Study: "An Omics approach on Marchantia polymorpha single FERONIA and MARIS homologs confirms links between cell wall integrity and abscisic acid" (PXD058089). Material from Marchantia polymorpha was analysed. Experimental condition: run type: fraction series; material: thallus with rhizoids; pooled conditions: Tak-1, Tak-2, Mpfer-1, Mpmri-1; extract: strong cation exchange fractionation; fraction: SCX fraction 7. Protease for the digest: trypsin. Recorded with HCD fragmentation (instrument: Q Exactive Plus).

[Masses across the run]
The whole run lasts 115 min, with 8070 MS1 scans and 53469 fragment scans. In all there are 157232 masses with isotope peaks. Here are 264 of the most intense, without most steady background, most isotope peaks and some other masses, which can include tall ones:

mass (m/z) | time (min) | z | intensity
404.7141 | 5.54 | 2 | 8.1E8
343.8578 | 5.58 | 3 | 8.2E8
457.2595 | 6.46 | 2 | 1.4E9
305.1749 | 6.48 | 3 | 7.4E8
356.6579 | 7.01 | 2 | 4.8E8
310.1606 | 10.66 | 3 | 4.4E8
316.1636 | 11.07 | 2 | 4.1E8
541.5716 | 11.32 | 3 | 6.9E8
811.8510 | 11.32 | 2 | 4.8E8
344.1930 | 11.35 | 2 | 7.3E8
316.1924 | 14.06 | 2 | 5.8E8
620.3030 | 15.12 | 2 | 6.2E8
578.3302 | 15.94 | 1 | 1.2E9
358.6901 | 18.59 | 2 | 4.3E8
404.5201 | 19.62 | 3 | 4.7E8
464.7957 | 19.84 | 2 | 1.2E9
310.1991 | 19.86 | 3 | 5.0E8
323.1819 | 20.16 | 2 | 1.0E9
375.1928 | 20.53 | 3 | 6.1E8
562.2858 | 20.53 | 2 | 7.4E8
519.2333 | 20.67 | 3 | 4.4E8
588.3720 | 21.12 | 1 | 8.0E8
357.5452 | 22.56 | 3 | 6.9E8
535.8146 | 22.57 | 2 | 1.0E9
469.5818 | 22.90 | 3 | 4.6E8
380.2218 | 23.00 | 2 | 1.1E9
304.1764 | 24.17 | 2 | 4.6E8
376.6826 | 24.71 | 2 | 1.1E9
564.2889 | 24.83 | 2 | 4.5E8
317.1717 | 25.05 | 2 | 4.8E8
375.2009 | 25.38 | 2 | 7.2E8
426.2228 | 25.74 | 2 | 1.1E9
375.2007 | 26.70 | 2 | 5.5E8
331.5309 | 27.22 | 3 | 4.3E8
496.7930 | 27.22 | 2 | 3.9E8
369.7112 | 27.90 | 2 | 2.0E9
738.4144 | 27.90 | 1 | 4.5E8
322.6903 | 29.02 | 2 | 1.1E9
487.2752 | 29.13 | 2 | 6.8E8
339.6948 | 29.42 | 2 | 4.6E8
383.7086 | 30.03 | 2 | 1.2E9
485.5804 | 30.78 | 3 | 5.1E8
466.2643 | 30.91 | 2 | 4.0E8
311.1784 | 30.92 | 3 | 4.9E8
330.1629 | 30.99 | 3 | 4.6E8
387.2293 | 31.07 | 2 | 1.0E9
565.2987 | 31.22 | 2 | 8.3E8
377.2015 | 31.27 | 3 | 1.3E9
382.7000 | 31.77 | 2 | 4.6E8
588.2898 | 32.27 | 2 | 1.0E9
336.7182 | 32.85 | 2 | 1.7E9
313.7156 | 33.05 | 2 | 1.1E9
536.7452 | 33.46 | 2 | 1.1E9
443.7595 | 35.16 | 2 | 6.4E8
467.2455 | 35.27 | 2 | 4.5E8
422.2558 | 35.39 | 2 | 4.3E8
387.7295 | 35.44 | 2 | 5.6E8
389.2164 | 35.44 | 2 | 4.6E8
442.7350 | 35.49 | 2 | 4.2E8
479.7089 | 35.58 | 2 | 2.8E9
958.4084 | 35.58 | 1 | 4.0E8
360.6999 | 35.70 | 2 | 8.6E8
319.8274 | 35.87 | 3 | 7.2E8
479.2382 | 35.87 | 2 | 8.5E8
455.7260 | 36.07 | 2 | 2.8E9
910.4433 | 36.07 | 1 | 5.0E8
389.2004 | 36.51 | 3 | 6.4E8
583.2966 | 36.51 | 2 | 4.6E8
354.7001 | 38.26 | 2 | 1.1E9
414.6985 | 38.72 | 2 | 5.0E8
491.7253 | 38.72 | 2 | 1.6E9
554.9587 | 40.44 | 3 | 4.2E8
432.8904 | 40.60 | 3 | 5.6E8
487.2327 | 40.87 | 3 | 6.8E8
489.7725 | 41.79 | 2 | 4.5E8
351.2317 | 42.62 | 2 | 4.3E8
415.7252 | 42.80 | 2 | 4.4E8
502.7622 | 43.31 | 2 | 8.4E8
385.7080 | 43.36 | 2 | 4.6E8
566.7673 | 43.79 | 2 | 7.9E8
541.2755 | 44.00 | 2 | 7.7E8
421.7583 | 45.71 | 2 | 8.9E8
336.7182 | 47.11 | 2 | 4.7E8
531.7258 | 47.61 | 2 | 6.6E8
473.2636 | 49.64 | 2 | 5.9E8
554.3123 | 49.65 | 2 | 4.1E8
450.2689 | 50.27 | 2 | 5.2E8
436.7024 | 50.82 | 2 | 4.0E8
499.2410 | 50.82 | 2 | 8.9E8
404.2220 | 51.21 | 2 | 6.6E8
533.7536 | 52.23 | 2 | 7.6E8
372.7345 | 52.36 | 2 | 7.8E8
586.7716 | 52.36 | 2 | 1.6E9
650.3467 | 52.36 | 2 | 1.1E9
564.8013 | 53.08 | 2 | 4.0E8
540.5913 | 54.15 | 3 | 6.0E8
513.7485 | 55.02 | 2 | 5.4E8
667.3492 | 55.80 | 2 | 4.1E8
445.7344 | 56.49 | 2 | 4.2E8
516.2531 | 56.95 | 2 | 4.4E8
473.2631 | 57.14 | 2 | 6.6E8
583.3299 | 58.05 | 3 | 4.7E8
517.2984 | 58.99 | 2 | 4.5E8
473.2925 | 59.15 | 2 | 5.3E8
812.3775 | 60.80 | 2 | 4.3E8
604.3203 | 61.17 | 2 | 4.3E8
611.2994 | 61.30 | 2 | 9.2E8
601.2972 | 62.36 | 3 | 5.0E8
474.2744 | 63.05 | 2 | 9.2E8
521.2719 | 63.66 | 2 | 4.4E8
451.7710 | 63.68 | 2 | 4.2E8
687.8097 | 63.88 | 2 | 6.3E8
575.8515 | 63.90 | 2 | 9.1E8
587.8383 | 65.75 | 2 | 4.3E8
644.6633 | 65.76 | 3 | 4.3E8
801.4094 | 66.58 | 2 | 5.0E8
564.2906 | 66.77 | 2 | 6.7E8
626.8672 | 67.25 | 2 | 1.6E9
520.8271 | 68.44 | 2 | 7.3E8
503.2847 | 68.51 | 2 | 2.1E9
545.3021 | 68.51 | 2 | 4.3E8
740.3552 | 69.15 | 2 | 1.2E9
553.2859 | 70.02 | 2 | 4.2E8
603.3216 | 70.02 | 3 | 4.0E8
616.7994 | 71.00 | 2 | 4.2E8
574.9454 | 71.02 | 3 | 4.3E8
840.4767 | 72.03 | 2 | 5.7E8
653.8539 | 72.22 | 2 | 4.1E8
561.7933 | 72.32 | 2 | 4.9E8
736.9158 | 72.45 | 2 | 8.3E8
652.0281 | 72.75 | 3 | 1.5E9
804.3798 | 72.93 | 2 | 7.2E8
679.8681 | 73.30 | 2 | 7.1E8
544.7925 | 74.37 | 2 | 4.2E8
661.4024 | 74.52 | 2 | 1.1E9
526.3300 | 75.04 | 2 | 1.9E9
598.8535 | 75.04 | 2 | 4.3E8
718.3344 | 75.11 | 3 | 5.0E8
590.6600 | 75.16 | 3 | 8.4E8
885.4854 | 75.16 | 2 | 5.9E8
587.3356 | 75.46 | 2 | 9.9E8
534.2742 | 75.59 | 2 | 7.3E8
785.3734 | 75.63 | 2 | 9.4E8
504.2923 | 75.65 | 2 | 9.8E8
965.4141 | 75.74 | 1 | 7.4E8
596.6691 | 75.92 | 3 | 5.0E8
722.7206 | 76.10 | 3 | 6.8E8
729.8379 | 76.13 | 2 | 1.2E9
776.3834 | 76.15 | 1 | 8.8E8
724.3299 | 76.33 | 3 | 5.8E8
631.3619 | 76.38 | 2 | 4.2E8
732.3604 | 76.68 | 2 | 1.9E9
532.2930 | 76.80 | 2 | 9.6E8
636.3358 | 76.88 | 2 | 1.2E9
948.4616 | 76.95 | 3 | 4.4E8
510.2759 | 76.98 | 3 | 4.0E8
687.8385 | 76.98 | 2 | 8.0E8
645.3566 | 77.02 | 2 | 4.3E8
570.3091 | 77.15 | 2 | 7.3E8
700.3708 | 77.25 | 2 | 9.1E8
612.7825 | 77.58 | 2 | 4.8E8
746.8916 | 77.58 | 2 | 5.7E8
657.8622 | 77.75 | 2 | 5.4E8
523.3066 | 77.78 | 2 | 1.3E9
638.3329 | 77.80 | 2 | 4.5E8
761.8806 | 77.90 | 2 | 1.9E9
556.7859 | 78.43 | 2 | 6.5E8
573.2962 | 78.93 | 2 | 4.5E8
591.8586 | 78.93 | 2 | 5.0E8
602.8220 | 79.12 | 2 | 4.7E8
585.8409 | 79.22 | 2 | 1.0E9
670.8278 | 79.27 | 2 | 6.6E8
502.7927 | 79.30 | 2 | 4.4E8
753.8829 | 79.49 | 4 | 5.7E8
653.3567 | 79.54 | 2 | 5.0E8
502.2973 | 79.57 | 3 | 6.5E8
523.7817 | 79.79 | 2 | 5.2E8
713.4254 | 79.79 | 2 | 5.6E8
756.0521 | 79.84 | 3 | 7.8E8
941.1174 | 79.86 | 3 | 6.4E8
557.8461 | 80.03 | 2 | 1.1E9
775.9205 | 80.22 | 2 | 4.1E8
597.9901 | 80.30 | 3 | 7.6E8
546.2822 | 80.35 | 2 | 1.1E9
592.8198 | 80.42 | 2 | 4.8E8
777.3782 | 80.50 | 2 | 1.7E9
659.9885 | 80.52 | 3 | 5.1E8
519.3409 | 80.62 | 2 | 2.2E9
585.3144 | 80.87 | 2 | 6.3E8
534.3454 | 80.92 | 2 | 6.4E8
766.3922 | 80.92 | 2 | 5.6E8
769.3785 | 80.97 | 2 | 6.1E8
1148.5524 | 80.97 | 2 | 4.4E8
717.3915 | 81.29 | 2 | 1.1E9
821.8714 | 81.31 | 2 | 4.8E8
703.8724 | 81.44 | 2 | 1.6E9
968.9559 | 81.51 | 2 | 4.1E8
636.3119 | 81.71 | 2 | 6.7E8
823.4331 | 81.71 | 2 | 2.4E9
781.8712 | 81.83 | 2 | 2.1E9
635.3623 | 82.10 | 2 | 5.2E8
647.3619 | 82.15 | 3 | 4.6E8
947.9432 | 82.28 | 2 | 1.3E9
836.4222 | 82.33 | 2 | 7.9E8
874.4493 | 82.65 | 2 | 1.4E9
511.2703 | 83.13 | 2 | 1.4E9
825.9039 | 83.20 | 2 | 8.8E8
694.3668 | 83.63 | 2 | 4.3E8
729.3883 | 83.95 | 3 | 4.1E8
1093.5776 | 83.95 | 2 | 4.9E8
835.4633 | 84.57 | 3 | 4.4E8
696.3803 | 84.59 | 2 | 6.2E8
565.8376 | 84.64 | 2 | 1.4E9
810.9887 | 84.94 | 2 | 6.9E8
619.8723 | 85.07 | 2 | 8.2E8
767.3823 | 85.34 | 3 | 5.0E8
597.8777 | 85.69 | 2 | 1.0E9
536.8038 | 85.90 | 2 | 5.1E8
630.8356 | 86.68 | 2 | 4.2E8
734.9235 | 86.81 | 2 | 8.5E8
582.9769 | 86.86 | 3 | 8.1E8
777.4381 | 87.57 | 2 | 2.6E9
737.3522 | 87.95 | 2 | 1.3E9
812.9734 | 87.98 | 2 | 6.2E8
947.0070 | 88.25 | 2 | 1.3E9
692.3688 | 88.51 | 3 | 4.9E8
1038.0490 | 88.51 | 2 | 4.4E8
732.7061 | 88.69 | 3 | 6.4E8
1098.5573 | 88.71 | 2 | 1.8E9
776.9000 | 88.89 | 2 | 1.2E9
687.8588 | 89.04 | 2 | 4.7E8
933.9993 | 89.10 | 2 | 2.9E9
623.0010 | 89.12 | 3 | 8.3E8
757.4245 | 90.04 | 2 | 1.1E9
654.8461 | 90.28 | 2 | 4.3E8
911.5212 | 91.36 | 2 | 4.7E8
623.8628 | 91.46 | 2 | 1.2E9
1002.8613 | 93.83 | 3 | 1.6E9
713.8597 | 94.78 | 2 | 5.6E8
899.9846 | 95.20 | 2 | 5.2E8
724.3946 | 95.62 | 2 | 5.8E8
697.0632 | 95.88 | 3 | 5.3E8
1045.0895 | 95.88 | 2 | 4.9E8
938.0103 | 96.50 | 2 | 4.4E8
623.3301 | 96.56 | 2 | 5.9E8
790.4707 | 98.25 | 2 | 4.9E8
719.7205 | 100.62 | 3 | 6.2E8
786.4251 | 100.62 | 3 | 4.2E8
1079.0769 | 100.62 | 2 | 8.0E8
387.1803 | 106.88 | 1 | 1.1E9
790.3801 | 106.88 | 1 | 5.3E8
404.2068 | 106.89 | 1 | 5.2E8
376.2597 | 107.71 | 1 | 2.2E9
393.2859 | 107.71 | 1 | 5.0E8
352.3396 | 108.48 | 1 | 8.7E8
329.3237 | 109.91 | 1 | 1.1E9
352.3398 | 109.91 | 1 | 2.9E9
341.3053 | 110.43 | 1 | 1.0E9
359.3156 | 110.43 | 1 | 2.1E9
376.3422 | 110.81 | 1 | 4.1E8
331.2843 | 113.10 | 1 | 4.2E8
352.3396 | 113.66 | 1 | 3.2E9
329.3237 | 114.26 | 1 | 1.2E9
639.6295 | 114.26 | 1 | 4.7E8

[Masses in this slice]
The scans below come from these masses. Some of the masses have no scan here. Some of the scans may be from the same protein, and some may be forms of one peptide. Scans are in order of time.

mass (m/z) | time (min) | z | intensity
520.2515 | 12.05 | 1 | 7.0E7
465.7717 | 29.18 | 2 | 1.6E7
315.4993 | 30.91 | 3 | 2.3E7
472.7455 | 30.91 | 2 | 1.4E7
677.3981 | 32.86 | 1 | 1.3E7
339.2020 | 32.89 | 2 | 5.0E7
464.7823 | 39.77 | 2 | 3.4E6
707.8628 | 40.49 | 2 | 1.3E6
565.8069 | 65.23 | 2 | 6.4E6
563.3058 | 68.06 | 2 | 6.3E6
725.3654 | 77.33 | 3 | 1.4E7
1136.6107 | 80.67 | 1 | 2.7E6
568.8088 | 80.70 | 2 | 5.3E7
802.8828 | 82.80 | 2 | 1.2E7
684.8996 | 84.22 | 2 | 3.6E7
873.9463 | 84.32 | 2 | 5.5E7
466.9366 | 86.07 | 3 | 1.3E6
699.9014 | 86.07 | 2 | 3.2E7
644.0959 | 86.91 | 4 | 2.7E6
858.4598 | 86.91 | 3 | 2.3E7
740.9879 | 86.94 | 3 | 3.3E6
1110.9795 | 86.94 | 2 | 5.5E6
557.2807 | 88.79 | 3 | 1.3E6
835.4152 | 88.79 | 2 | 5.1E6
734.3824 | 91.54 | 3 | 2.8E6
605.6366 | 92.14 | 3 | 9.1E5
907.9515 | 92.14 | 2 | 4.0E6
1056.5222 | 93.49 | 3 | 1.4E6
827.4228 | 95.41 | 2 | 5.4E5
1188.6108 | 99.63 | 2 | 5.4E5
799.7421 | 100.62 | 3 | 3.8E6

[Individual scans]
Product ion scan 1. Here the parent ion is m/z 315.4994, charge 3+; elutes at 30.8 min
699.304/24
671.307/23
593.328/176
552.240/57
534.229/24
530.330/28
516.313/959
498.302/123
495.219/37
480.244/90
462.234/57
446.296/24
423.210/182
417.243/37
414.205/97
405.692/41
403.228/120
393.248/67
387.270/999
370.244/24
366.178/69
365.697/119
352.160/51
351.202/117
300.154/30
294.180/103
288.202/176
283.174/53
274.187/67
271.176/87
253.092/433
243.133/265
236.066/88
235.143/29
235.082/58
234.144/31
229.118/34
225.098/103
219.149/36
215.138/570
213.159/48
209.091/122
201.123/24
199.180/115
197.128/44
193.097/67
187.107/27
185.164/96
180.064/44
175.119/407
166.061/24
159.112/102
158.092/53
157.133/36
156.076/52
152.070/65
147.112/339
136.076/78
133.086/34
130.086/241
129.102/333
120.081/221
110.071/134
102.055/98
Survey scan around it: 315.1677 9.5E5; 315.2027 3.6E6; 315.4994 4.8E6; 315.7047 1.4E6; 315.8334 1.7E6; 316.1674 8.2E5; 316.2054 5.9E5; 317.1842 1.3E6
Candidate peptides:
1. VDHIEGFK | 99%
Peaks accounted for:
* 102.055 = imm E
* 110.071 = imm H
* 120.081 = imm F
* 129.102 = y1-H2O
* 130.086 = y1-NH3
* 147.112 = y1
* 187.107 = a2
* 294.180 = y2
* 300.154 = internal IEG
* 351.202 = y3
* 352.160 = b3
* 365.697 = y6 2+
* 366.178 = internal DHI
* 414.205 = y7-H2O 2+
* 423.210 = y7 2+
* 462.234 = y4-H2O
* 480.244 = y4
* 495.219 = internal DHIE
* 593.328 = y5

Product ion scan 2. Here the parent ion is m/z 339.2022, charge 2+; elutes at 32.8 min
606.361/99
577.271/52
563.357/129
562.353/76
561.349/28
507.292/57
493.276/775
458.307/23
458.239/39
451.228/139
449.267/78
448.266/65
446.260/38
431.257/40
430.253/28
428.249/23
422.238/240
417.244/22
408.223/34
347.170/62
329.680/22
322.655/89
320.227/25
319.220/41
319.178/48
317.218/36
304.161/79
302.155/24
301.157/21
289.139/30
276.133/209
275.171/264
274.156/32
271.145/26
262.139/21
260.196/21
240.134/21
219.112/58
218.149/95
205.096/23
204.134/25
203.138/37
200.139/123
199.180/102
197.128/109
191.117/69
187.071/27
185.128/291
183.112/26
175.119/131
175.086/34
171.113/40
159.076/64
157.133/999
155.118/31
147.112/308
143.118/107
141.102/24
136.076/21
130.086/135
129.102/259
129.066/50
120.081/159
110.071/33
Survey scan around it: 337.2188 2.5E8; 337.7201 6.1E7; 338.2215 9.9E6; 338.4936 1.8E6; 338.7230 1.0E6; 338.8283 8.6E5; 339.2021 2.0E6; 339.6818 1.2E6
Candidate peptides:
1. ALAFGAK | 99%
Peaks accounted for:
* 120.081 = imm F
* 129.066 = internal GA
* 129.102 = y1-H2O
* 130.086 = y1-NH3
* 147.112 = y1
* 157.133 = a2
* 185.128 = b2
* 191.117 = internal AF-CO
* 200.139 = y2-H2O
* 205.096 = internal FG
* 218.149 = y2
* 219.112 = internal AF
* 275.171 = y3
* 276.133 = internal AFG
* 347.170 = internal AFGA
* 422.238 = y4
* 493.276 = y5
* 606.361 = y6

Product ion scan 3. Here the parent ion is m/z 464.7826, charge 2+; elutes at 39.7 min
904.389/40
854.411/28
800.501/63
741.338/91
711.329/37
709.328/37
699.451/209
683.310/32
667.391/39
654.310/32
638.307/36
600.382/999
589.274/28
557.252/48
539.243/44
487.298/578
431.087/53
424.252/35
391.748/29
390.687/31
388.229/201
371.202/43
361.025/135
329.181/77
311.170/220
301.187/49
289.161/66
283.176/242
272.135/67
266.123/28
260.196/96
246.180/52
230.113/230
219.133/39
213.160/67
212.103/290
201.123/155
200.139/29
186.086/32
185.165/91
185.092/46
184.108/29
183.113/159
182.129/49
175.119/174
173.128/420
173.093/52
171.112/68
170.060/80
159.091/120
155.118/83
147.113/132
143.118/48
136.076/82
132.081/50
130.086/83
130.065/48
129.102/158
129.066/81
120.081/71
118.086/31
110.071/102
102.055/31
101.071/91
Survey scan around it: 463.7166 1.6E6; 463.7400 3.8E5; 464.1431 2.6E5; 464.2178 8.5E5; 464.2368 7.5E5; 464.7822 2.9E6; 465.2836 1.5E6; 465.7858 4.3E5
Candidate peptides:
1. GATVIVVNR | 99%
Peaks accounted for:
* 101.071 = a2
* 129.066 = b2
* 173.093 = internal AT
* 173.128 = internal TV-CO
* 175.119 = y1
* 183.113 = internal TV-H2O
* 185.165 = internal VI-CO
* 201.123 = internal TV
* 212.103 = b3-H2O
* 213.160 = internal VI
* 230.113 = b3
* 272.135 = y2-NH3
* 289.161 = y2
* 301.187 = a4
* 311.170 = b4-H2O
* 329.181 = b4
* 371.202 = y3-NH3
* 388.229 = y3
* 391.748 = y7-H2O 2+
* 424.252 = b5-H2O
* 487.298 = y4
* 600.382 = y5
* 699.451 = y6
* 800.501 = y7

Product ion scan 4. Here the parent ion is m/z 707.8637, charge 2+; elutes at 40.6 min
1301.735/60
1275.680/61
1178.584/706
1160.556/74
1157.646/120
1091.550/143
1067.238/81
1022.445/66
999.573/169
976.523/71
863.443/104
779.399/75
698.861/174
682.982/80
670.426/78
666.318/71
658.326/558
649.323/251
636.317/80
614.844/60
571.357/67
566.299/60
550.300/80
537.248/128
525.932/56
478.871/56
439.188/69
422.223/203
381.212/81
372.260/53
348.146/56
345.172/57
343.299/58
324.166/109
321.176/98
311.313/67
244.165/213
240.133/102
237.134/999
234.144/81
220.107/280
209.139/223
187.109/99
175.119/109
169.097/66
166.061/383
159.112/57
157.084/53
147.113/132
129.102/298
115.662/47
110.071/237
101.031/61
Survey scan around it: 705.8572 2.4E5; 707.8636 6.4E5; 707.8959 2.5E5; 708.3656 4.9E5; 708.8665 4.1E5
Candidate peptides:
1. VHSDINIVDTSSK | 99%
Peaks accounted for:
* 110.071 = imm H
* 129.102 = y1-H2O
* 147.113 = y1
* 209.139 = a2
* 234.144 = y2
* 237.134 = b2
* 321.176 = y3
* 324.166 = b3
* 422.223 = y4
* 439.188 = b4
* 537.248 = y5
* 636.317 = y6
* 649.323 = y12-H2O 2+
* 658.326 = y12 2+
* 666.318 = b6
* 698.861 = p-H2O 2+
* 779.399 = b7
* 863.443 = y8
* 976.523 = y9
* 1091.550 = y10
* 1178.584 = y11
Further peaks fit a co-eluting peptide: VSASASELVQAKPK (2+, m/z 707.90): y2 244.165, b4 345.172, y3 372.260, y5 571.357, y6 670.426, y9 999.573, y11 1157.646

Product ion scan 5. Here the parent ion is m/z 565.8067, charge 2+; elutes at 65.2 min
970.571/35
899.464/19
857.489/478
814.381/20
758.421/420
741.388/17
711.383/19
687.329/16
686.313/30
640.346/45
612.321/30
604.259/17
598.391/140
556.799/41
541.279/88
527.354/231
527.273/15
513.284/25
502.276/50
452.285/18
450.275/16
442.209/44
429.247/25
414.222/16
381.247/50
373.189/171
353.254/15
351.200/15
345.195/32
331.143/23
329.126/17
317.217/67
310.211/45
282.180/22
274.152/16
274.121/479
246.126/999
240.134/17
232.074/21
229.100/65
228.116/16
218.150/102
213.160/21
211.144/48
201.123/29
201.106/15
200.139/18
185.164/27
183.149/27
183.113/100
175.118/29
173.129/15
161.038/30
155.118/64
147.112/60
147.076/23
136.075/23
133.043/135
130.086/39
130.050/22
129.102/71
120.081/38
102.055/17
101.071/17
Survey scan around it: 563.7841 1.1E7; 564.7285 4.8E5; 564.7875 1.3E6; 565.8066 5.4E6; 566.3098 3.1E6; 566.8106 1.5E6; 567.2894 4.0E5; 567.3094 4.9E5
Candidate peptides:
1. C[+57.0215]LVC[+57.0215]APLVAK | 99%
Peaks accounted for:
* 129.102 = y1-H2O
* 130.086 = y1-NH3
* 133.043 = a1
* 147.112 = y1
* 183.149 = internal PL-CO
* 185.164 = internal LV-CO
* 200.139 = y2-H2O
* 201.123 = y2-NH3
* 211.144 = internal PL
* 213.160 = internal LV
* 218.150 = y2
* 232.074 = internal C[+57.0215]A
* 246.126 = a2
* 274.121 = b2
* 282.180 = internal APL
* 310.211 = internal PLV
* 317.217 = y3
* 329.126 = internal C[+57.0215]AP
* 331.143 = internal VC[+57.0215]A
* 345.195 = a3
* 373.189 = b3
* 381.247 = internal APLV
* 429.247 = y8 2+
* 442.209 = internal C[+57.0215]APL
* 527.354 = y5
* 556.799 = p-H2O 2+
* 598.391 = y6
* 604.259 = b5
* 741.388 = y7-NH3
* 758.421 = y7
* 857.489 = y8
* 970.571 = y9

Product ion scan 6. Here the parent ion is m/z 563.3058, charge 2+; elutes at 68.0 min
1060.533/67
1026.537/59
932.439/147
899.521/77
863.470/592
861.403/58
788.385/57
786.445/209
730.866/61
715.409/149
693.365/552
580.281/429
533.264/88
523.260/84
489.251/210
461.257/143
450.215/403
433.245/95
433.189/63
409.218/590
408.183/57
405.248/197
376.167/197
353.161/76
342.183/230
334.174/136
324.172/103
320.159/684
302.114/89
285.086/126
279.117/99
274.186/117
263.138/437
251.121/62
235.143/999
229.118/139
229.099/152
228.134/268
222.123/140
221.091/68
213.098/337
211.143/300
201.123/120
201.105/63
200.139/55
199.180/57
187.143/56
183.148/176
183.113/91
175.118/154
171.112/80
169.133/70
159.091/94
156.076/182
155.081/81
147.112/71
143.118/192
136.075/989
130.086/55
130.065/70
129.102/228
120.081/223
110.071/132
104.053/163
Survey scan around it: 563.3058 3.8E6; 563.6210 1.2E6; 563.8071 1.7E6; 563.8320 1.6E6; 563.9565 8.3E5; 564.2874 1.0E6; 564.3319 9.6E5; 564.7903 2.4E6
Candidate peptides:
1. VYGIIGNPVGH | 99%
Peaks accounted for:
* 110.071 = imm H
* 136.075 = imm Y
* 143.118 = internal GI-CO
* 156.076 = y1
* 171.112 = internal GI
* 213.098 = y2
* 221.091 = internal YG
* 235.143 = a2
* 263.138 = b2
* 320.159 = b3
* 334.174 = internal YGI
* 405.248 = a4
* 409.218 = y4
* 433.245 = b4
* 523.260 = y5
* 580.281 = y6
* 693.365 = y7
* 863.470 = y9
* 1026.537 = y10

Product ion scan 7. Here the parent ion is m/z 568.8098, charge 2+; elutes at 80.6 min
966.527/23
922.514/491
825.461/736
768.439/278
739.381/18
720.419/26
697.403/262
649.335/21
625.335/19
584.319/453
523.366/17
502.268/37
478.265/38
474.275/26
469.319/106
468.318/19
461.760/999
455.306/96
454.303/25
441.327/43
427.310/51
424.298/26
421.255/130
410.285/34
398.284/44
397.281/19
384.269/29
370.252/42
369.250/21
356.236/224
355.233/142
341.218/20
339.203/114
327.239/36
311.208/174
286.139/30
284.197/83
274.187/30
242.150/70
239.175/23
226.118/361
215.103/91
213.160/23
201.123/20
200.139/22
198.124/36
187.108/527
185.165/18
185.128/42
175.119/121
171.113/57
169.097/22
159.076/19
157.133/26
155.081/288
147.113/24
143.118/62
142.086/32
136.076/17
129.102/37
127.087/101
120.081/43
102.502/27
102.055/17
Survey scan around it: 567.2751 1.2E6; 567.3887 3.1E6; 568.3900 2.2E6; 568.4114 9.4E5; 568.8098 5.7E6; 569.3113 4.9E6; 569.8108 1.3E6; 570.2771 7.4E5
Candidate peptides:
1. DVPGAIYFVR | 99%
Peaks accounted for:
* 120.081 = imm F
* 127.087 = internal PG-CO
* 136.076 = imm Y
* 155.081 = internal PG
* 157.133 = internal AI-CO
* 175.119 = y1
* 185.128 = internal AI
* 187.108 = a2
* 215.103 = b2
* 226.118 = internal PGA
* 242.150 = internal GAI
* 274.187 = y2
* 339.203 = internal PGAI
* 421.255 = y3
* 461.760 = y8 2+
* 502.268 = internal PGAIY
* 584.319 = y4
* 649.335 = internal PGAIYF
* 697.403 = y5
* 768.439 = y6
* 825.461 = y7
* 922.514 = y8

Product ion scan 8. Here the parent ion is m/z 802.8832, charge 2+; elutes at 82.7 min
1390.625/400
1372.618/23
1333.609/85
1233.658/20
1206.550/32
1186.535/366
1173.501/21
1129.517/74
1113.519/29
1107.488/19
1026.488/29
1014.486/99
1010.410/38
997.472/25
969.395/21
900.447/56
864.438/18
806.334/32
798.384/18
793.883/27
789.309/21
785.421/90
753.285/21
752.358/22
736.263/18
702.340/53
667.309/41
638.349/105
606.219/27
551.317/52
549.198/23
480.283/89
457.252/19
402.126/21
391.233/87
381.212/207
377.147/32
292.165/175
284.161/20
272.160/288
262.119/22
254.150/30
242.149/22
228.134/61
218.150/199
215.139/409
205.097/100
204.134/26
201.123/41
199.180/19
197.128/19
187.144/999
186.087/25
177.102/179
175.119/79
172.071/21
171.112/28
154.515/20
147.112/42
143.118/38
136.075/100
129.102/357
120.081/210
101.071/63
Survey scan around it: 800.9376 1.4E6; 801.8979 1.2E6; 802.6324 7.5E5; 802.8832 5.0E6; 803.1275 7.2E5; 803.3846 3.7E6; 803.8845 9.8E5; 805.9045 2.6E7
Candidate peptides:
1. TLGFGDNDFSAVYKA | 99%
Peaks accounted for:
* 120.081 = imm F
* 136.075 = imm Y
* 143.118 = internal LG-CO
* 171.112 = internal LG
* 177.102 = internal GF-CO
* 187.144 = a2
* 197.128 = b2-H2O
* 201.123 = y2-NH3
* 205.097 = internal GF
* 215.139 = b2
* 218.150 = y2
* 254.150 = b3-H2O
* 262.119 = internal GFG
* 272.160 = b3
* 292.165 = internal YK
* 377.147 = internal NDF
* 381.212 = y3
* 391.233 = internal VYK
* 402.126 = internal GDND
* 480.283 = y4
* 551.317 = y5
* 638.349 = y6
* 667.309 = y12 2+
* 752.358 = y14 2+
* 785.421 = y7
* 793.883 = p-H2O 2+
* 900.447 = y8
* 1014.486 = y9
* 1129.517 = y10
* 1186.535 = y11
* 1206.550 = b12-H2O
* 1333.609 = y12
* 1372.618 = y13-H2O
* 1390.625 = y13

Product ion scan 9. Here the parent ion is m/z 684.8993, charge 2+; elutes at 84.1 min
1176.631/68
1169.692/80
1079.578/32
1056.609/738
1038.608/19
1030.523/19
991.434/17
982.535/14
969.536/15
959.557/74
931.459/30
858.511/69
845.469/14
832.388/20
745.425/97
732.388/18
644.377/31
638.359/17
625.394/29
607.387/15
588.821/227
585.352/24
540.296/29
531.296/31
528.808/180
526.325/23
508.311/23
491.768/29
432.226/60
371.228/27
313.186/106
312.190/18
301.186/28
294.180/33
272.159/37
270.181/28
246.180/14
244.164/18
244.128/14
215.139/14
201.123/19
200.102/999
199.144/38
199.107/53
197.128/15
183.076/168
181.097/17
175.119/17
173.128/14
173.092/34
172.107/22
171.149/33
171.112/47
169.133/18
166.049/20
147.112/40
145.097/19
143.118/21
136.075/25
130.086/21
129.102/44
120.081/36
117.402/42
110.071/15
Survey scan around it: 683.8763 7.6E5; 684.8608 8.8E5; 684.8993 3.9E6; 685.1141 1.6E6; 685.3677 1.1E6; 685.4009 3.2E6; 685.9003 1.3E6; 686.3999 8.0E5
Candidate peptides:
1. AQIPTITLVMGPK | 99%
Peaks accounted for:
* 129.102 = y1-H2O
* 130.086 = y1-NH3
* 147.112 = y1
* 171.112 = internal PT-CO
* 172.107 = a2
* 181.097 = internal PT-H2O
* 183.076 = b2-NH3
* 197.128 = internal TI-H2O
* 199.107 = internal PT
* 200.102 = b2
* 215.139 = internal TI
* 244.164 = y2
* 294.180 = internal IPT-H2O
* 301.186 = y3
* 312.190 = internal IPT
* 313.186 = b3
* 432.226 = y4
* 526.325 = internal PTITL
* 528.808 = y10 2+
* 531.296 = y5
* 585.352 = y11 2+
* 625.394 = internal PTITLV
* 644.377 = y6
* 745.425 = y7
* 858.511 = y8
* 959.557 = y9
* 1038.608 = y10-H2O
* 1056.609 = y10
* 1169.692 = y11

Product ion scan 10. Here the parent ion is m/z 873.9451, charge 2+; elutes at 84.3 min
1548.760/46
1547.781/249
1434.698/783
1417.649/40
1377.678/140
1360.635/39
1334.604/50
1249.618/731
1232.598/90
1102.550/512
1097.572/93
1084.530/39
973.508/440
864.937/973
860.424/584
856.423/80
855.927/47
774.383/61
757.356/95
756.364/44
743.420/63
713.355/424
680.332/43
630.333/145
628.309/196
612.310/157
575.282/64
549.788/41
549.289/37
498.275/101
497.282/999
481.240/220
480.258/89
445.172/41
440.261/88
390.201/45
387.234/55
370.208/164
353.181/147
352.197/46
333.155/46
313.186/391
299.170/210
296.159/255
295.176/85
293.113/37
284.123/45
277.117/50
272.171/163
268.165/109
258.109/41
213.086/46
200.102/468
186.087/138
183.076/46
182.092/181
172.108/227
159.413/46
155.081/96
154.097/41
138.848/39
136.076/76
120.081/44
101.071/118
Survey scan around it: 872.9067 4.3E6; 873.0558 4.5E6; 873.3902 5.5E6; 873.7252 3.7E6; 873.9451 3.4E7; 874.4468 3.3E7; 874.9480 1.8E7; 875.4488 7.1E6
Candidate peptides:
1. QAIGQFELFTDGPAPR | 99%
Peaks accounted for:
* 101.071 = a1
* 120.081 = imm F
* 155.081 = internal GP
* 172.108 = a2
* 182.092 = b2-H2O
* 183.076 = b2-NH3
* 186.087 = internal GQ
* 200.102 = b2
* 272.171 = y2
* 277.117 = internal FE
* 295.176 = b3-H2O
* 296.159 = b3-NH3
* 299.170 = internal IGQ
* 313.186 = b3
* 333.155 = internal GQF
* 352.197 = b4-H2O
* 353.181 = b4-NH3
* 370.208 = b4
* 390.201 = internal FEL
* 440.261 = y4
* 480.258 = b5-H2O
* 481.240 = b5-NH3
* 497.282 = y5
* 612.310 = y6
* 628.309 = b6-NH3
* 680.332 = y12-H2O 2+
* 713.355 = y7
* 756.364 = b7-H2O
* 757.356 = b7-NH3
* 774.383 = b7
* 860.424 = y8
* 864.937 = p-H2O 2+
* 973.508 = y9
* 1084.530 = y10-H2O
* 1102.550 = y10
* 1232.598 = b11-H2O
* 1249.618 = y11
* 1377.678 = y12
* 1434.698 = y13
* 1547.781 = y14

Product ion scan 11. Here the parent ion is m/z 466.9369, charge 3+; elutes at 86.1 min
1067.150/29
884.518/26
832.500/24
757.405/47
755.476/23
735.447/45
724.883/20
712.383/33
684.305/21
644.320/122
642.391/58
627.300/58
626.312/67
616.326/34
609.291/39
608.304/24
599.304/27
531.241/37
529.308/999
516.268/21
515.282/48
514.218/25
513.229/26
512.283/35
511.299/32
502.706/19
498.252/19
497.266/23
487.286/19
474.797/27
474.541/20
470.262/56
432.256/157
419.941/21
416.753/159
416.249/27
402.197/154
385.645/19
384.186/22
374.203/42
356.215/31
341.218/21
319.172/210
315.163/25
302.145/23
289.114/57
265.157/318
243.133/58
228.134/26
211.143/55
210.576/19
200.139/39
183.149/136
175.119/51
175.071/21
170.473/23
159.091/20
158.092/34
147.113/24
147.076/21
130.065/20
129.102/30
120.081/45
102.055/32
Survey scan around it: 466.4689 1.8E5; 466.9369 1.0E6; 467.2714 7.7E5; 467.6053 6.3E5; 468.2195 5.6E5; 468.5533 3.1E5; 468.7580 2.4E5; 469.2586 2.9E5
Candidate peptides:
1. SSNLIEILPISGR | 99%
Peaks accounted for:
* 102.055 = imm E
* 147.076 = a2
* 158.092 = y1-NH3
* 175.071 = b2
* 175.119 = y1
* 183.149 = internal LP-CO
* 200.139 = internal NL-CO
* 211.143 = internal LP
* 228.134 = internal NL
* 243.133 = internal IE
* 265.157 = y5 2+
* 289.114 = b3
* 302.145 = y3-NH3
* 315.163 = internal SNL
* 319.172 = y3
* 341.218 = internal NLI
* 356.215 = internal LIE
* 374.203 = a4
* 384.186 = b4-H2O
* 402.197 = b4
* 432.256 = y4
* 470.262 = internal NLIE
* 487.286 = a5
* 497.266 = b5-H2O
* 498.252 = b5-NH3
* 511.299 = y5-H2O
* 512.283 = y5-NH3
* 515.282 = b5
* 529.308 = y5
* 616.326 = a6
* 626.312 = b6-H2O
* 627.300 = b6-NH3
* 642.391 = y6
* 644.320 = b6
* 755.476 = y7
* 757.405 = b7
* 884.518 = y8

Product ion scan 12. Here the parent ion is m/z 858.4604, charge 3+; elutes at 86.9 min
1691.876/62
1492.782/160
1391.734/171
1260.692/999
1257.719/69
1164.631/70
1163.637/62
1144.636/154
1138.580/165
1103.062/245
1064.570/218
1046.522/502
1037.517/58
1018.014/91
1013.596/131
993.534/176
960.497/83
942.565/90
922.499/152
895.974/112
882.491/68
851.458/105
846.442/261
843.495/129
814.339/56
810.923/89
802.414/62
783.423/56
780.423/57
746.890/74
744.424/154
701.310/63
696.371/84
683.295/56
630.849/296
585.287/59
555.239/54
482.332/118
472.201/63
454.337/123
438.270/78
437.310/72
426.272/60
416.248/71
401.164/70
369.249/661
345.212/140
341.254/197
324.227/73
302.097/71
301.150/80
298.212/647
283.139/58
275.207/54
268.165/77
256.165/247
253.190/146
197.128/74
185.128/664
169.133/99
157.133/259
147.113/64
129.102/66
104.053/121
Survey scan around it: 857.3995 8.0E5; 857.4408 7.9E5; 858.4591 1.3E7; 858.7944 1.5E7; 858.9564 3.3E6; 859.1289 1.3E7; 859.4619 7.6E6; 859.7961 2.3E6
Candidate peptides:
1. LALALGDEVAQTMPVAAAANEVYKK | 99%
Peaks accounted for:
* 104.053 = imm M
* 129.102 = y1-H2O
* 147.113 = y1
* 157.133 = a2
* 169.133 = internal PV-CO
* 185.128 = b2
* 197.128 = internal PV
* 256.165 = internal ALA
* 268.165 = internal PVA
* 275.207 = y2
* 283.139 = internal AQT-H2O
* 298.212 = b3
* 301.150 = internal AQT
* 302.097 = internal GDE
* 341.254 = a4
* 369.249 = b4
* 401.164 = internal GDEV
* 438.270 = y3
* 454.337 = a5
* 482.332 = b5
* 630.849 = y12 2+
* 696.371 = y13 2+
* 746.890 = y14 2+
* 780.423 = y6
* 783.423 = b8
* 802.414 = y15-NH3 2+
* 810.923 = y15 2+
* 846.442 = y16 2+
* 851.458 = y7
* 882.491 = b9
* 895.974 = y17 2+
* 922.499 = y8
* 960.497 = y18 2+
* 993.534 = y9
* 1018.014 = y19 2+
* 1037.517 = y20-H2O 2+
* 1046.522 = y20 2+
* 1064.570 = y10
* 1103.062 = y21 2+
* 1138.580 = y22 2+
* 1163.637 = y11
* 1164.631 = b12-H2O
* 1260.692 = y12
* 1391.734 = y13
* 1492.782 = y14
* 1691.876 = y16

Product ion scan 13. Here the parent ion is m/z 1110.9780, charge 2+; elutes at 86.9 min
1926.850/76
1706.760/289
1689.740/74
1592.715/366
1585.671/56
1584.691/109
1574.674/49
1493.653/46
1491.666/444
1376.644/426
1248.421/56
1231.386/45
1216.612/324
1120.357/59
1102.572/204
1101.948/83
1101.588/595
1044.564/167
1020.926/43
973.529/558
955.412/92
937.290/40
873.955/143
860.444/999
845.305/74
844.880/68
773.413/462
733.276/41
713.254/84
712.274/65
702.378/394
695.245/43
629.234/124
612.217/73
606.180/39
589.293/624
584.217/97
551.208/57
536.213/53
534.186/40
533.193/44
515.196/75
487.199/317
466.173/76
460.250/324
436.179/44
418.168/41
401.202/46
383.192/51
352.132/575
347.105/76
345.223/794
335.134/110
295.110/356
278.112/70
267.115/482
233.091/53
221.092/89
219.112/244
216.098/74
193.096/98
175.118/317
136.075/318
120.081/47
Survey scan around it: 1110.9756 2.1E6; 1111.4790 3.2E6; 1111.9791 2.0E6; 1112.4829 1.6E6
Candidate peptides:
1. YMGYNTDC[+57.0215]DGALSAIEDGLR | 99%
Peaks accounted for:
* 136.075 = imm Y
* 175.118 = y1
* 193.096 = internal GY-CO
* 216.098 = internal NT
* 221.092 = internal GY
* 267.115 = a2
* 278.112 = internal YN
* 295.110 = b2
* 335.134 = internal GYN
* 345.223 = y3
* 352.132 = b3
* 401.202 = internal SAIE
* 436.179 = internal GYNT
* 460.250 = y4
* 466.173 = internal MGYN
* 487.199 = a4
* 515.196 = b4
* 589.293 = y5
* 612.217 = b5-NH3
* 629.234 = b5
* 702.378 = y6
* 712.274 = b6-H2O
* 713.254 = b6-NH3
* 773.413 = y7
* 844.880 = y16-H2O 2+
* 845.305 = b7
* 860.444 = y8
* 955.412 = y18-NH3 2+
* 973.529 = y9
* 1020.926 = y19-NH3 2+
* 1044.564 = y10
* 1101.588 = y11
* 1216.612 = y12
* 1248.421 = b11
* 1376.644 = y13
* 1491.666 = y14
* 1592.715 = y15
* 1689.740 = y16-NH3
* 1706.760 = y16
* 1926.850 = y18

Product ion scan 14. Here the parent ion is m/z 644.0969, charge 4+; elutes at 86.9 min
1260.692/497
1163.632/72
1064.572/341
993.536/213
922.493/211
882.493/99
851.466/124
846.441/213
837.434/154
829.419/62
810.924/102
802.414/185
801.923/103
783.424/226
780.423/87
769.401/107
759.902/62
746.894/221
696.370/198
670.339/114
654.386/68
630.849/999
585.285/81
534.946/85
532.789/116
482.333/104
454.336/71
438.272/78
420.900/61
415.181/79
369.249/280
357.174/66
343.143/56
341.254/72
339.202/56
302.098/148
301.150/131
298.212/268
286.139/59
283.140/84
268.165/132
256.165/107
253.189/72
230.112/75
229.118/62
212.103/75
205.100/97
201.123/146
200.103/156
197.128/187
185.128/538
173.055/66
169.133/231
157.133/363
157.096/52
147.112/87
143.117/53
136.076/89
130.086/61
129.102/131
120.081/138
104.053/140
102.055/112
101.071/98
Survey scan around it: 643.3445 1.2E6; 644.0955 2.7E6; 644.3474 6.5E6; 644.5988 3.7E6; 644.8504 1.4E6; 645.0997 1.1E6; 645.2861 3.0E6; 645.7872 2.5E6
Same neutral mass as scan 12, in a different charge state and at about the same time. The peaks in common include that scan's y10, y11, y12, y12 2+, y13 2+, y14 2+, y15 2+ and y16 2+.
Candidate peptides:
1. LALALGDEVAQTMPVAAAANEVYKK | 99%
Peaks accounted for:
* 101.071 = imm Q
* 102.055 = imm E
* 104.053 = imm M
* 129.102 = y1-H2O
* 130.086 = y1-NH3
* 136.076 = imm Y
* 147.112 = y1
* 157.133 = a2
* 169.133 = internal PV-CO
* 173.055 = internal GD
* 185.128 = b2
* 197.128 = internal PV
* 200.103 = internal AQ
* 201.123 = internal EV-CO
* 212.103 = internal QT-H2O
* 229.118 = internal EV
* 230.112 = internal QT
* 256.165 = internal ALA
* 268.165 = internal PVA
* 283.140 = internal AQT-H2O
* 286.139 = internal LGD
* 298.212 = b3
* 301.150 = internal AQT
* 302.098 = internal GDE
* 339.202 = internal PVAA
* 341.254 = a4
* 357.174 = internal ALGD
* 369.249 = b4
* 415.181 = internal LGDE
* 420.900 = y12 3+
* 438.272 = y3
* 454.336 = a5
* 482.333 = b5
* 532.789 = y10 2+
* 630.849 = y12 2+
* 654.386 = b7
* 696.370 = y13 2+
* 746.894 = y14 2+
* 780.423 = y6
* 783.424 = b8
* 801.923 = y15-H2O 2+
* 802.414 = y15-NH3 2+
* 810.924 = y15 2+
* 837.434 = y16-H2O 2+
* 846.441 = y16 2+
* 851.466 = y7
* 882.493 = b9
* 922.493 = y8
* 993.536 = y9
* 1064.572 = y10
* 1163.632 = y11
* 1260.692 = y12

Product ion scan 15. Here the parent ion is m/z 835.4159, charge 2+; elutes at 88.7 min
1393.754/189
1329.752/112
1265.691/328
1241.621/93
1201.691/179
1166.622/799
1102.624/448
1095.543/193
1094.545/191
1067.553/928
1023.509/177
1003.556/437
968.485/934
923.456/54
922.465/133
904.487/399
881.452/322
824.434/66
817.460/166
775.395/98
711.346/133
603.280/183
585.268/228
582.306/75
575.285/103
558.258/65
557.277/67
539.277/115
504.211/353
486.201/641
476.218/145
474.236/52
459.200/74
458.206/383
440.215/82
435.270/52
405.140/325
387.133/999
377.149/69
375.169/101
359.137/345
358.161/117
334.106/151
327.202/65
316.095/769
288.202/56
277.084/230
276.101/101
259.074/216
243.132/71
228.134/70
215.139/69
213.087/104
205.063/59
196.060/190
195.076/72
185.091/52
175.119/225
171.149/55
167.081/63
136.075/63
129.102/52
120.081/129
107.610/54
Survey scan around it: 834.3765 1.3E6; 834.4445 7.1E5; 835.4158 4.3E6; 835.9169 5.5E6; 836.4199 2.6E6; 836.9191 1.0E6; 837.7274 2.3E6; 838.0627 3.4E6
Candidate peptides:
1. EM[+15.9949]GAVVVSGIEM[+15.9949]FIR | 99%
Peaks accounted for:
* 120.081 = imm F
* 175.119 = y1
* 205.063 = internal M[+15.9949]G
* 213.087 = b2-CH4SO
* 215.139 = internal IE-CO
* 228.134 = internal GAV
* 243.132 = internal IE
* 259.074 = b2-H2O
* 276.101 = internal M[+15.9949]GA
* 277.084 = b2
* 288.202 = y2
* 316.095 = b3-H2O
* 327.202 = internal GAVV
* 334.106 = b3
* 375.169 = internal M[+15.9949]GAV
* 377.149 = a4
* 387.133 = b4-H2O
* 405.140 = b4
* 435.270 = y3
* 440.215 = b5-CH4SO
* 476.218 = a5
* 486.201 = b5-H2O
* 504.211 = b5
* 539.277 = b6-CH4SO
* 575.285 = a6
* 582.306 = y4
* 585.268 = b6-H2O
* 603.280 = b6
* 711.346 = y5
* 817.460 = y7-CH4SO
* 824.434 = y6
* 881.452 = y7
* 904.487 = y8-CH4SO
* 968.485 = y8
* 1003.556 = y9-CH4SO
* 1067.553 = y9
* 1102.624 = y10-CH4SO
* 1166.622 = y10
* 1201.691 = y11-CH4SO
* 1265.691 = y11
* 1329.752 = y13-CH4SO
* 1393.754 = y13

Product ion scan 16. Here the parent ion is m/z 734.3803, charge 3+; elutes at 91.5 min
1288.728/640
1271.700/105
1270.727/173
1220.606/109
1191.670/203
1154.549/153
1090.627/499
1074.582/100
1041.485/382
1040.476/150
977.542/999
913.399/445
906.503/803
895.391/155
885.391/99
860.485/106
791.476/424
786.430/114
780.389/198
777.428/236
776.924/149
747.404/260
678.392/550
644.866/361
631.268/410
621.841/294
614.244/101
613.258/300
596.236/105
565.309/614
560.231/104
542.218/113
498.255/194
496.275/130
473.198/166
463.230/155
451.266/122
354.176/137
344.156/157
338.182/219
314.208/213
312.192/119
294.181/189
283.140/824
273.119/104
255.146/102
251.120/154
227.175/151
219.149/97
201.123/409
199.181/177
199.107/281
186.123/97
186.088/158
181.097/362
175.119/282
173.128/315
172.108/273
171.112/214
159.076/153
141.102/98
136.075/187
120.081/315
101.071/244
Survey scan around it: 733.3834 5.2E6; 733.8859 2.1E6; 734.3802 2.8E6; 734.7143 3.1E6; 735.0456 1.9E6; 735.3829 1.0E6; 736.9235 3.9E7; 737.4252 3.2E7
Candidate peptides:
1. ASGQESAPGQPTLADLINIYR | 99%
Peaks accounted for:
* 101.071 = imm Q
* 136.075 = imm Y
* 159.076 = b2
* 171.112 = internal PT-CO
* 175.119 = y1
* 181.097 = internal PT-H2O
* 186.088 = internal GQ
* 199.107 = internal PT
* 199.181 = internal LI-CO
* 227.175 = internal LI
* 273.119 = internal SGQ
* 283.140 = internal PGQ
* 294.181 = internal PTL-H2O
* 312.192 = internal PTL
* 338.182 = y2
* 344.156 = b4
* 354.176 = internal APGQ
* 451.266 = y3
* 473.198 = b5
* 498.255 = internal PTLAD
* 542.218 = b6-H2O
* 560.231 = b6
* 565.309 = y4
* 613.258 = b7-H2O
* 614.244 = b7-NH3
* 631.268 = b7
* 644.866 = y11 2+
* 678.392 = y5
* 776.924 = y14-H2O 2+
* 777.428 = y14-H2O 2+ isotope
* 791.476 = y6
* 895.391 = b10-H2O
* 906.503 = y7
* 913.399 = b10
* 977.542 = y8
* 1090.627 = y9
* 1191.670 = y10
* 1271.700 = y11-NH3
* 1288.728 = y11

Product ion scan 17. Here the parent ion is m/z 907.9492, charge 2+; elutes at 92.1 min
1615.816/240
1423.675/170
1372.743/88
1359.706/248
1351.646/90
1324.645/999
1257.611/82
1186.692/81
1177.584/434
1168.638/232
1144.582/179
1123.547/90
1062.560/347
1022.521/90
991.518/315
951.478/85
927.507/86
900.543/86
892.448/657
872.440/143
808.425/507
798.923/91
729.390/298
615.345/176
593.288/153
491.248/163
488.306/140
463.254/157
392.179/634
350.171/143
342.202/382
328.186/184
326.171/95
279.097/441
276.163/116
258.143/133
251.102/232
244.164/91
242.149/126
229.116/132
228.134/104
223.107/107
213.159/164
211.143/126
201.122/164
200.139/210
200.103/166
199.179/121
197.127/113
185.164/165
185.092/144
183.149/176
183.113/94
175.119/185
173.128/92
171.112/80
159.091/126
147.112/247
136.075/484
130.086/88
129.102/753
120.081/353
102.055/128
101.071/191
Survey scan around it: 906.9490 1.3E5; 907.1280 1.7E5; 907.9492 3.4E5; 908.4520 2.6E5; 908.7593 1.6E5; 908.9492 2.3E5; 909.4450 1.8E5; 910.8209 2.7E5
Candidate peptides:
1. YDLVFDAVYNPLETR | 99%
Peaks accounted for:
* 102.055 = imm E
* 120.081 = imm F
* 136.075 = imm Y
* 171.112 = internal AV
* 175.119 = y1
* 183.149 = internal PL-CO
* 185.164 = internal LV-CO
* 201.122 = internal DL-CO
* 211.143 = internal PL
* 213.159 = internal LV
* 229.116 = internal DL
* 251.102 = a2
* 276.163 = y2
* 279.097 = b2
* 328.186 = internal DLV
* 392.179 = b3
* 463.254 = a4
* 491.248 = b4
* 615.345 = y5
* 729.390 = y6
* 892.448 = y7
* 991.518 = y8
* 1062.560 = y9
* 1177.584 = y10
* 1324.645 = y11

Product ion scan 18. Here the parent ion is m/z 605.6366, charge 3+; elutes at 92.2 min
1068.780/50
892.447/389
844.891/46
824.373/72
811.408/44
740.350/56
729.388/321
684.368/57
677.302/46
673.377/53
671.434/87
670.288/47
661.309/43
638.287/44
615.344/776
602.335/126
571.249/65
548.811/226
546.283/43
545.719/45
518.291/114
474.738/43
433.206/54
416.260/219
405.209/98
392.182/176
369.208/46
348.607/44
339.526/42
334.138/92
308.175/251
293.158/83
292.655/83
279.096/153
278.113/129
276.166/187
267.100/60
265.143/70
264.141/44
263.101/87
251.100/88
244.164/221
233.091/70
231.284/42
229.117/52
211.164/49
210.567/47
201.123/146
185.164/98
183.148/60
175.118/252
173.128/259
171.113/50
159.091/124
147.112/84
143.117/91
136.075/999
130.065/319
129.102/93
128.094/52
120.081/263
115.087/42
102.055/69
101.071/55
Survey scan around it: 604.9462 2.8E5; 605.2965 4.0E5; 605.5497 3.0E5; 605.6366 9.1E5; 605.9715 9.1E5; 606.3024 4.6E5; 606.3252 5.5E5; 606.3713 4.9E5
Same neutral mass as scan 17, in a different charge state and at about the same time. Shared peaks include that scan's b2, b3, y1, y2, y5, y6 and y7.
Candidate peptides:
1. YDLVFDAVYNPLETR | 99%
Peaks accounted for:
* 102.055 = imm E
* 120.081 = imm F
* 136.075 = imm Y
* 143.117 = internal AV-CO
* 171.113 = internal AV
* 175.118 = y1
* 201.123 = internal DL-CO
* 229.117 = internal DL
* 251.100 = a2
* 263.101 = internal FD
* 276.166 = y2
* 278.113 = internal YN
* 279.096 = b2
* 308.175 = y5 2+
* 334.138 = internal FDA
* 392.182 = b3
* 405.209 = y3
* 433.206 = internal VFDA
* 518.291 = y4
* 615.344 = y5
* 729.388 = y6
* 824.373 = b7
* 892.447 = y7

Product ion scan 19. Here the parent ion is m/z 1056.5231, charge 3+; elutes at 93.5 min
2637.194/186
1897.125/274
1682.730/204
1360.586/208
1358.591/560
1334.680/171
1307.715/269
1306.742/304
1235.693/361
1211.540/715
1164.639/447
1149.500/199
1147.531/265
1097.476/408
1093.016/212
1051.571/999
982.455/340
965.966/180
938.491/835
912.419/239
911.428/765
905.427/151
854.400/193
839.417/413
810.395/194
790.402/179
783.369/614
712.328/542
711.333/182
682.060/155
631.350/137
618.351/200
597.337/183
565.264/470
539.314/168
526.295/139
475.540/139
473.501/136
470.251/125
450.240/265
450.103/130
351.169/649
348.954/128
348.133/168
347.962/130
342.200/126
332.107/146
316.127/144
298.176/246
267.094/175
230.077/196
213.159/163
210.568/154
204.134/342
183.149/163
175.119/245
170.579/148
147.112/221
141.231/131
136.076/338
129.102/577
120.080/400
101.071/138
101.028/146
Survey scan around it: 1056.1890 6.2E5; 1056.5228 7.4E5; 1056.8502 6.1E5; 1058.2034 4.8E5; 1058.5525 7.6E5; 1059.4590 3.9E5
Candidate peptides:
1. KPAEDGQLVILAAGDESLFNDAGAAFDVM[+15.9949]GK selected as M+2 | 99%
Peaks accounted for:
* 101.071 = imm Q
* 120.080 = imm F
* 129.102 = y1-H2O
* 147.112 = y1
* 204.134 = y2
* 213.159 = internal LV
* 230.077 = internal ND
* 332.107 = internal DES
* 351.169 = y3
* 450.240 = y4
* 526.295 = b10 2+
* 565.264 = y5
* 618.351 = b12 2+
* 712.328 = y6
* 783.369 = y7
* 790.402 = y8-CH4SO
* 839.417 = b8
* 854.400 = y8
* 911.428 = y9
* 938.491 = b9
* 982.455 = y10
* 1051.571 = b10
* 1097.476 = y11
* 1147.531 = y12-CH4SO
* 1164.639 = b11
* 1211.540 = y12
* 1235.693 = b12
* 1306.742 = b13
* 1358.591 = y13

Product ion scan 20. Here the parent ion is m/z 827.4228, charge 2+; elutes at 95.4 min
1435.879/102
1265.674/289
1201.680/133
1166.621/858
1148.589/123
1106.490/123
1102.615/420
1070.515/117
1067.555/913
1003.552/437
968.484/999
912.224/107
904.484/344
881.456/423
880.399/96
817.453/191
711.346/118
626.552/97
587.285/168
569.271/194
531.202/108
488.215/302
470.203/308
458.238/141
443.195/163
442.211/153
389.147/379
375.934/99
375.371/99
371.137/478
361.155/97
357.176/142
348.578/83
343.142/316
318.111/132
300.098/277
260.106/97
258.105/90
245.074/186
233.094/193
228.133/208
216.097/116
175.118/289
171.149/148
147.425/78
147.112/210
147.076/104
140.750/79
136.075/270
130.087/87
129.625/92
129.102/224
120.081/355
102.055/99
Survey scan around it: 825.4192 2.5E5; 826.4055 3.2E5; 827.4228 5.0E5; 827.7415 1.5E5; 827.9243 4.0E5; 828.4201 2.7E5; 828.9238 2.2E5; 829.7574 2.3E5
Compared with scan 15, this peptide measures about 15.99 Da lighter. Shared peaks include scan 15's y1, y5, y7, y8, y9 and y10. Moved by the same mass: scan 15's b3 to 318.111, b4 to 389.147, b5 to 488.215, b6 to 587.285.
Candidate peptides:
1. EMGAVVVSGIEM[+15.9949]FIR | 99%
Peaks accounted for:
* 102.055 = a1
* 120.081 = imm F
* 175.118 = y1
* 228.133 = internal GAV
* 233.094 = a2
* 260.106 = internal MGA
* 300.098 = b3-H2O
* 318.111 = b3
* 361.155 = a4
* 371.137 = b4-H2O
* 389.147 = b4
* 470.203 = b5-H2O
* 488.215 = b5
* 569.271 = b6-H2O
* 587.285 = b6
* 711.346 = y5
* 817.453 = y7-CH4SO
* 881.456 = y7
* 904.484 = y8-CH4SO
* 968.484 = y8
* 1003.552 = y9-CH4SO
* 1067.555 = y9
* 1102.615 = y10-CH4SO
* 1166.621 = y10

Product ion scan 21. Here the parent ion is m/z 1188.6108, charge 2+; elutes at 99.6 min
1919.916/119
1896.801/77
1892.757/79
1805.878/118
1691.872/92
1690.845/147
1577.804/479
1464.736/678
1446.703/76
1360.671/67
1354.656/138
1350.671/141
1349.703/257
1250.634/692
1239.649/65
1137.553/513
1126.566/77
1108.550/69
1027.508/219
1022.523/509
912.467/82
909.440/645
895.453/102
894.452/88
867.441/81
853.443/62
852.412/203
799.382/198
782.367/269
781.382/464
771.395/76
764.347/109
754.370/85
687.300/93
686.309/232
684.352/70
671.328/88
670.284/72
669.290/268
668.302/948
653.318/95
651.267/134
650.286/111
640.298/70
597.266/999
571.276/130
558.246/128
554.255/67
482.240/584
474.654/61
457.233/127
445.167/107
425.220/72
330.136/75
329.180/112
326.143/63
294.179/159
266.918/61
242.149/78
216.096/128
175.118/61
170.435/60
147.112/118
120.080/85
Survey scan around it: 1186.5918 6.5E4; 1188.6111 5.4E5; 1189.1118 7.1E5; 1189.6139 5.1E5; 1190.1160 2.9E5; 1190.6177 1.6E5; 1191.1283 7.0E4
Candidate peptides:
1. AGLSQNDLLDVLDLGAIAN[+0.9840]GMFK | 99%
Peaks accounted for:
* 120.080 = imm F
* 147.112 = y1
* 216.096 = internal SQ
* 242.149 = b3
* 294.179 = y2
* 329.180 = b4
* 330.136 = internal SQN
* 425.220 = y3
* 445.167 = internal SQND
* 457.233 = b5
* 482.240 = y4
* 554.255 = b6-NH3
* 571.276 = b6
* 597.266 = y5
* 651.267 = y6-NH3
* 668.302 = y6
* 669.290 = b7-NH3
* 686.309 = b7
* 764.347 = y7-NH3
* 771.395 = a8
* 781.382 = y7
* 782.367 = b8-NH3
* 799.382 = b8
* 852.412 = y8
* 894.452 = b9-H2O
* 895.453 = b9-NH3
* 909.440 = y9
* 912.467 = b9
* 1022.523 = y10
* 1027.508 = b10
* 1108.550 = b11-H2O
* 1126.566 = b11
* 1137.553 = y11
* 1239.649 = b12
* 1250.634 = y12
* 1349.703 = y13
* 1354.656 = b13
* 1446.703 = y14-H2O
* 1464.736 = y14
* 1577.804 = y15
* 1691.872 = b17-NH3

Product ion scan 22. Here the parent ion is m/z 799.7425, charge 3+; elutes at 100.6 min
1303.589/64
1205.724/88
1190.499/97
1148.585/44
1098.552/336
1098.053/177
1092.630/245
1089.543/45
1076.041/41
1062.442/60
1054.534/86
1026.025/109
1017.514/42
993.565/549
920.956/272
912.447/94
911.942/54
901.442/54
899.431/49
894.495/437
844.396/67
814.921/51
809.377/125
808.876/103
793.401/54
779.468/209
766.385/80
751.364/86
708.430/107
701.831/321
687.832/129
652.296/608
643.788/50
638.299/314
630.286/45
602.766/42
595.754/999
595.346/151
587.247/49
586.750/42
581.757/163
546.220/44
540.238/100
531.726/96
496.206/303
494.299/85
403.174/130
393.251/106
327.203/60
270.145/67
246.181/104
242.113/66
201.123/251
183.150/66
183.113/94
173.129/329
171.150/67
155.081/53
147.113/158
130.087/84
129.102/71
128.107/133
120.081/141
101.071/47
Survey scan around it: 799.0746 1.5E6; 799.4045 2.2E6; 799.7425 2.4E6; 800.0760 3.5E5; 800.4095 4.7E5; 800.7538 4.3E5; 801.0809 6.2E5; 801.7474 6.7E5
Candidate peptides: no confident match

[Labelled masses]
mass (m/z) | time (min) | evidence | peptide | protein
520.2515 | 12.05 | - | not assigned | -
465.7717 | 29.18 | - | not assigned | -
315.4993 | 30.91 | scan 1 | VDHIEGFK | shikimate dehydrogenase (NADP(+)) (A0AAF6BRY5)
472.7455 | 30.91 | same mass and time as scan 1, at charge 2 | VDHIEGFK | shikimate dehydrogenase (NADP(+)) (A0AAF6BRY5)
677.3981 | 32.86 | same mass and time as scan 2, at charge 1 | ALAFGAK | shikimate dehydrogenase (NADP(+)) (A0AAF6BRY5)
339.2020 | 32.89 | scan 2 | ALAFGAK | shikimate dehydrogenase (NADP(+)) (A0AAF6BRY5)
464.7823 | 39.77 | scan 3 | GATVIVVNR | shikimate dehydrogenase (NADP(+)) (A0AAF6BRY5)
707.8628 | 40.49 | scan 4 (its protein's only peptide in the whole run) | VHSDINIVDTSSK | Cas1p 10 TM acyl transferase domain-containing protein (A0AAF6B959) (rests on one peptide)
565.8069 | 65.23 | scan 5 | C[+57.0215]LVC[+57.0215]APLVAK | shikimate dehydrogenase (NADP(+)) (A0AAF6BRY5)
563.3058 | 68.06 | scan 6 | VYGIIGNPVGH | shikimate dehydrogenase (NADP(+)) (A0AAF6BRY5)
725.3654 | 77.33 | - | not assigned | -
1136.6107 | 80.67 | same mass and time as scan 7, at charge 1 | DVPGAIYFVR | High-affinity nitrate transporter (A0A176W0C9)
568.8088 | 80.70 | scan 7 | DVPGAIYFVR | High-affinity nitrate transporter (A0A176W0C9)
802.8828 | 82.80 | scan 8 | TLGFGDNDFSAVYKA | 6-phosphogluconate dehydrogenase NADP-binding domain-containing protein (A0A176W809)
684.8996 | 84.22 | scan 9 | AQIPTITLVMGPK | shikimate dehydrogenase (NADP(+)) (A0AAF6BRY5)
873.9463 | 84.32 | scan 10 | QAIGQFELFTDGPAPR | shikimate dehydrogenase (NADP(+)) (A0AAF6BRY5)
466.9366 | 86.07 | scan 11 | SSNLIEILPISGR | High-affinity nitrate transporter (A0A176W0C9)
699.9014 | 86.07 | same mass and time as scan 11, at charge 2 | SSNLIEILPISGR | High-affinity nitrate transporter (A0A176W0C9)
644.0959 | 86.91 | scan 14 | LALALGDEVAQTMPVAAAANEVYKK | 6-phosphogluconate dehydrogenase NADP-binding domain-containing protein (A0A176W809)
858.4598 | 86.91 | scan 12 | LALALGDEVAQTMPVAAAANEVYKK | 6-phosphogluconate dehydrogenase NADP-binding domain-containing protein (A0A176W809)
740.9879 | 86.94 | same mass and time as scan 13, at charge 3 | YMGYNTDC[+57.0215]DGALSAIEDGLR | shikimate dehydrogenase (NADP(+)) (A0AAF6BRY5)
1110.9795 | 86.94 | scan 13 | YMGYNTDC[+57.0215]DGALSAIEDGLR | shikimate dehydrogenase (NADP(+)) (A0AAF6BRY5)
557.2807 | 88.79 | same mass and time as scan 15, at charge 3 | EM[+15.9949]GAVVVSGIEM[+15.9949]FIR | shikimate dehydrogenase (NADP(+)) (A0AAF6BRY5)
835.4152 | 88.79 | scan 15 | EM[+15.9949]GAVVVSGIEM[+15.9949]FIR | shikimate dehydrogenase (NADP(+)) (A0AAF6BRY5)
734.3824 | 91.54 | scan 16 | ASGQESAPGQPTLADLINIYR | shikimate dehydrogenase (NADP(+)) (A0AAF6BRY5)
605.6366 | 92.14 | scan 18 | YDLVFDAVYNPLETR | shikimate dehydrogenase (NADP(+)) (A0AAF6BRY5)
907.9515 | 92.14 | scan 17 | YDLVFDAVYNPLETR | shikimate dehydrogenase (NADP(+)) (A0AAF6BRY5)
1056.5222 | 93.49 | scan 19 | KPAEDGQLVILAAGDESLFNDAGAAFDVM[+15.9949]GK selected as M+2 | 6-phosphogluconate dehydrogenase NADP-binding domain-containing protein (A0A176W809)
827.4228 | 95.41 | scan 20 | EMGAVVVSGIEM[+15.9949]FIR | shikimate dehydrogenase (NADP(+)) (A0AAF6BRY5)
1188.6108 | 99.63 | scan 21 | AGLSQNDLLDVLDLGAIAN[+0.9840]GMFK | 6-phosphogluconate dehydrogenase NADP-binding domain-containing protein (A0A176W809)
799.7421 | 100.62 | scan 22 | not assigned | -

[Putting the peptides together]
- Scans 1, 2, 3, 5, 6, 9, 10, 13, 15, 16, 17, 18 and 20: 11 peptides of shikimate dehydrogenase (NADP(+)) (Mp_6g14360, A0AAF6BRY5). These scans cover residues 5-14, 38-45, 174-186, 207-227, 237-247, 328-347, 375-381, 384-392, 451-465 and 472-502 of its 513 residues.
- Scans 7 and 11: 2 peptides of High-affinity nitrate transporter (AXG93_4604s1050, A0A176W0C9). These scans cover residues 132-141 and 163-175 of its 272 residues.
- Scans 8, 12, 14, 19 and 21: 4 peptides of 6-phosphogluconate dehydrogenase NADP-binding domain-containing protein (AXG93_2175s1280, A0A176W809). These scans cover residues 128-158, 197-219, 245-269 and 272-286 of its 291 residues.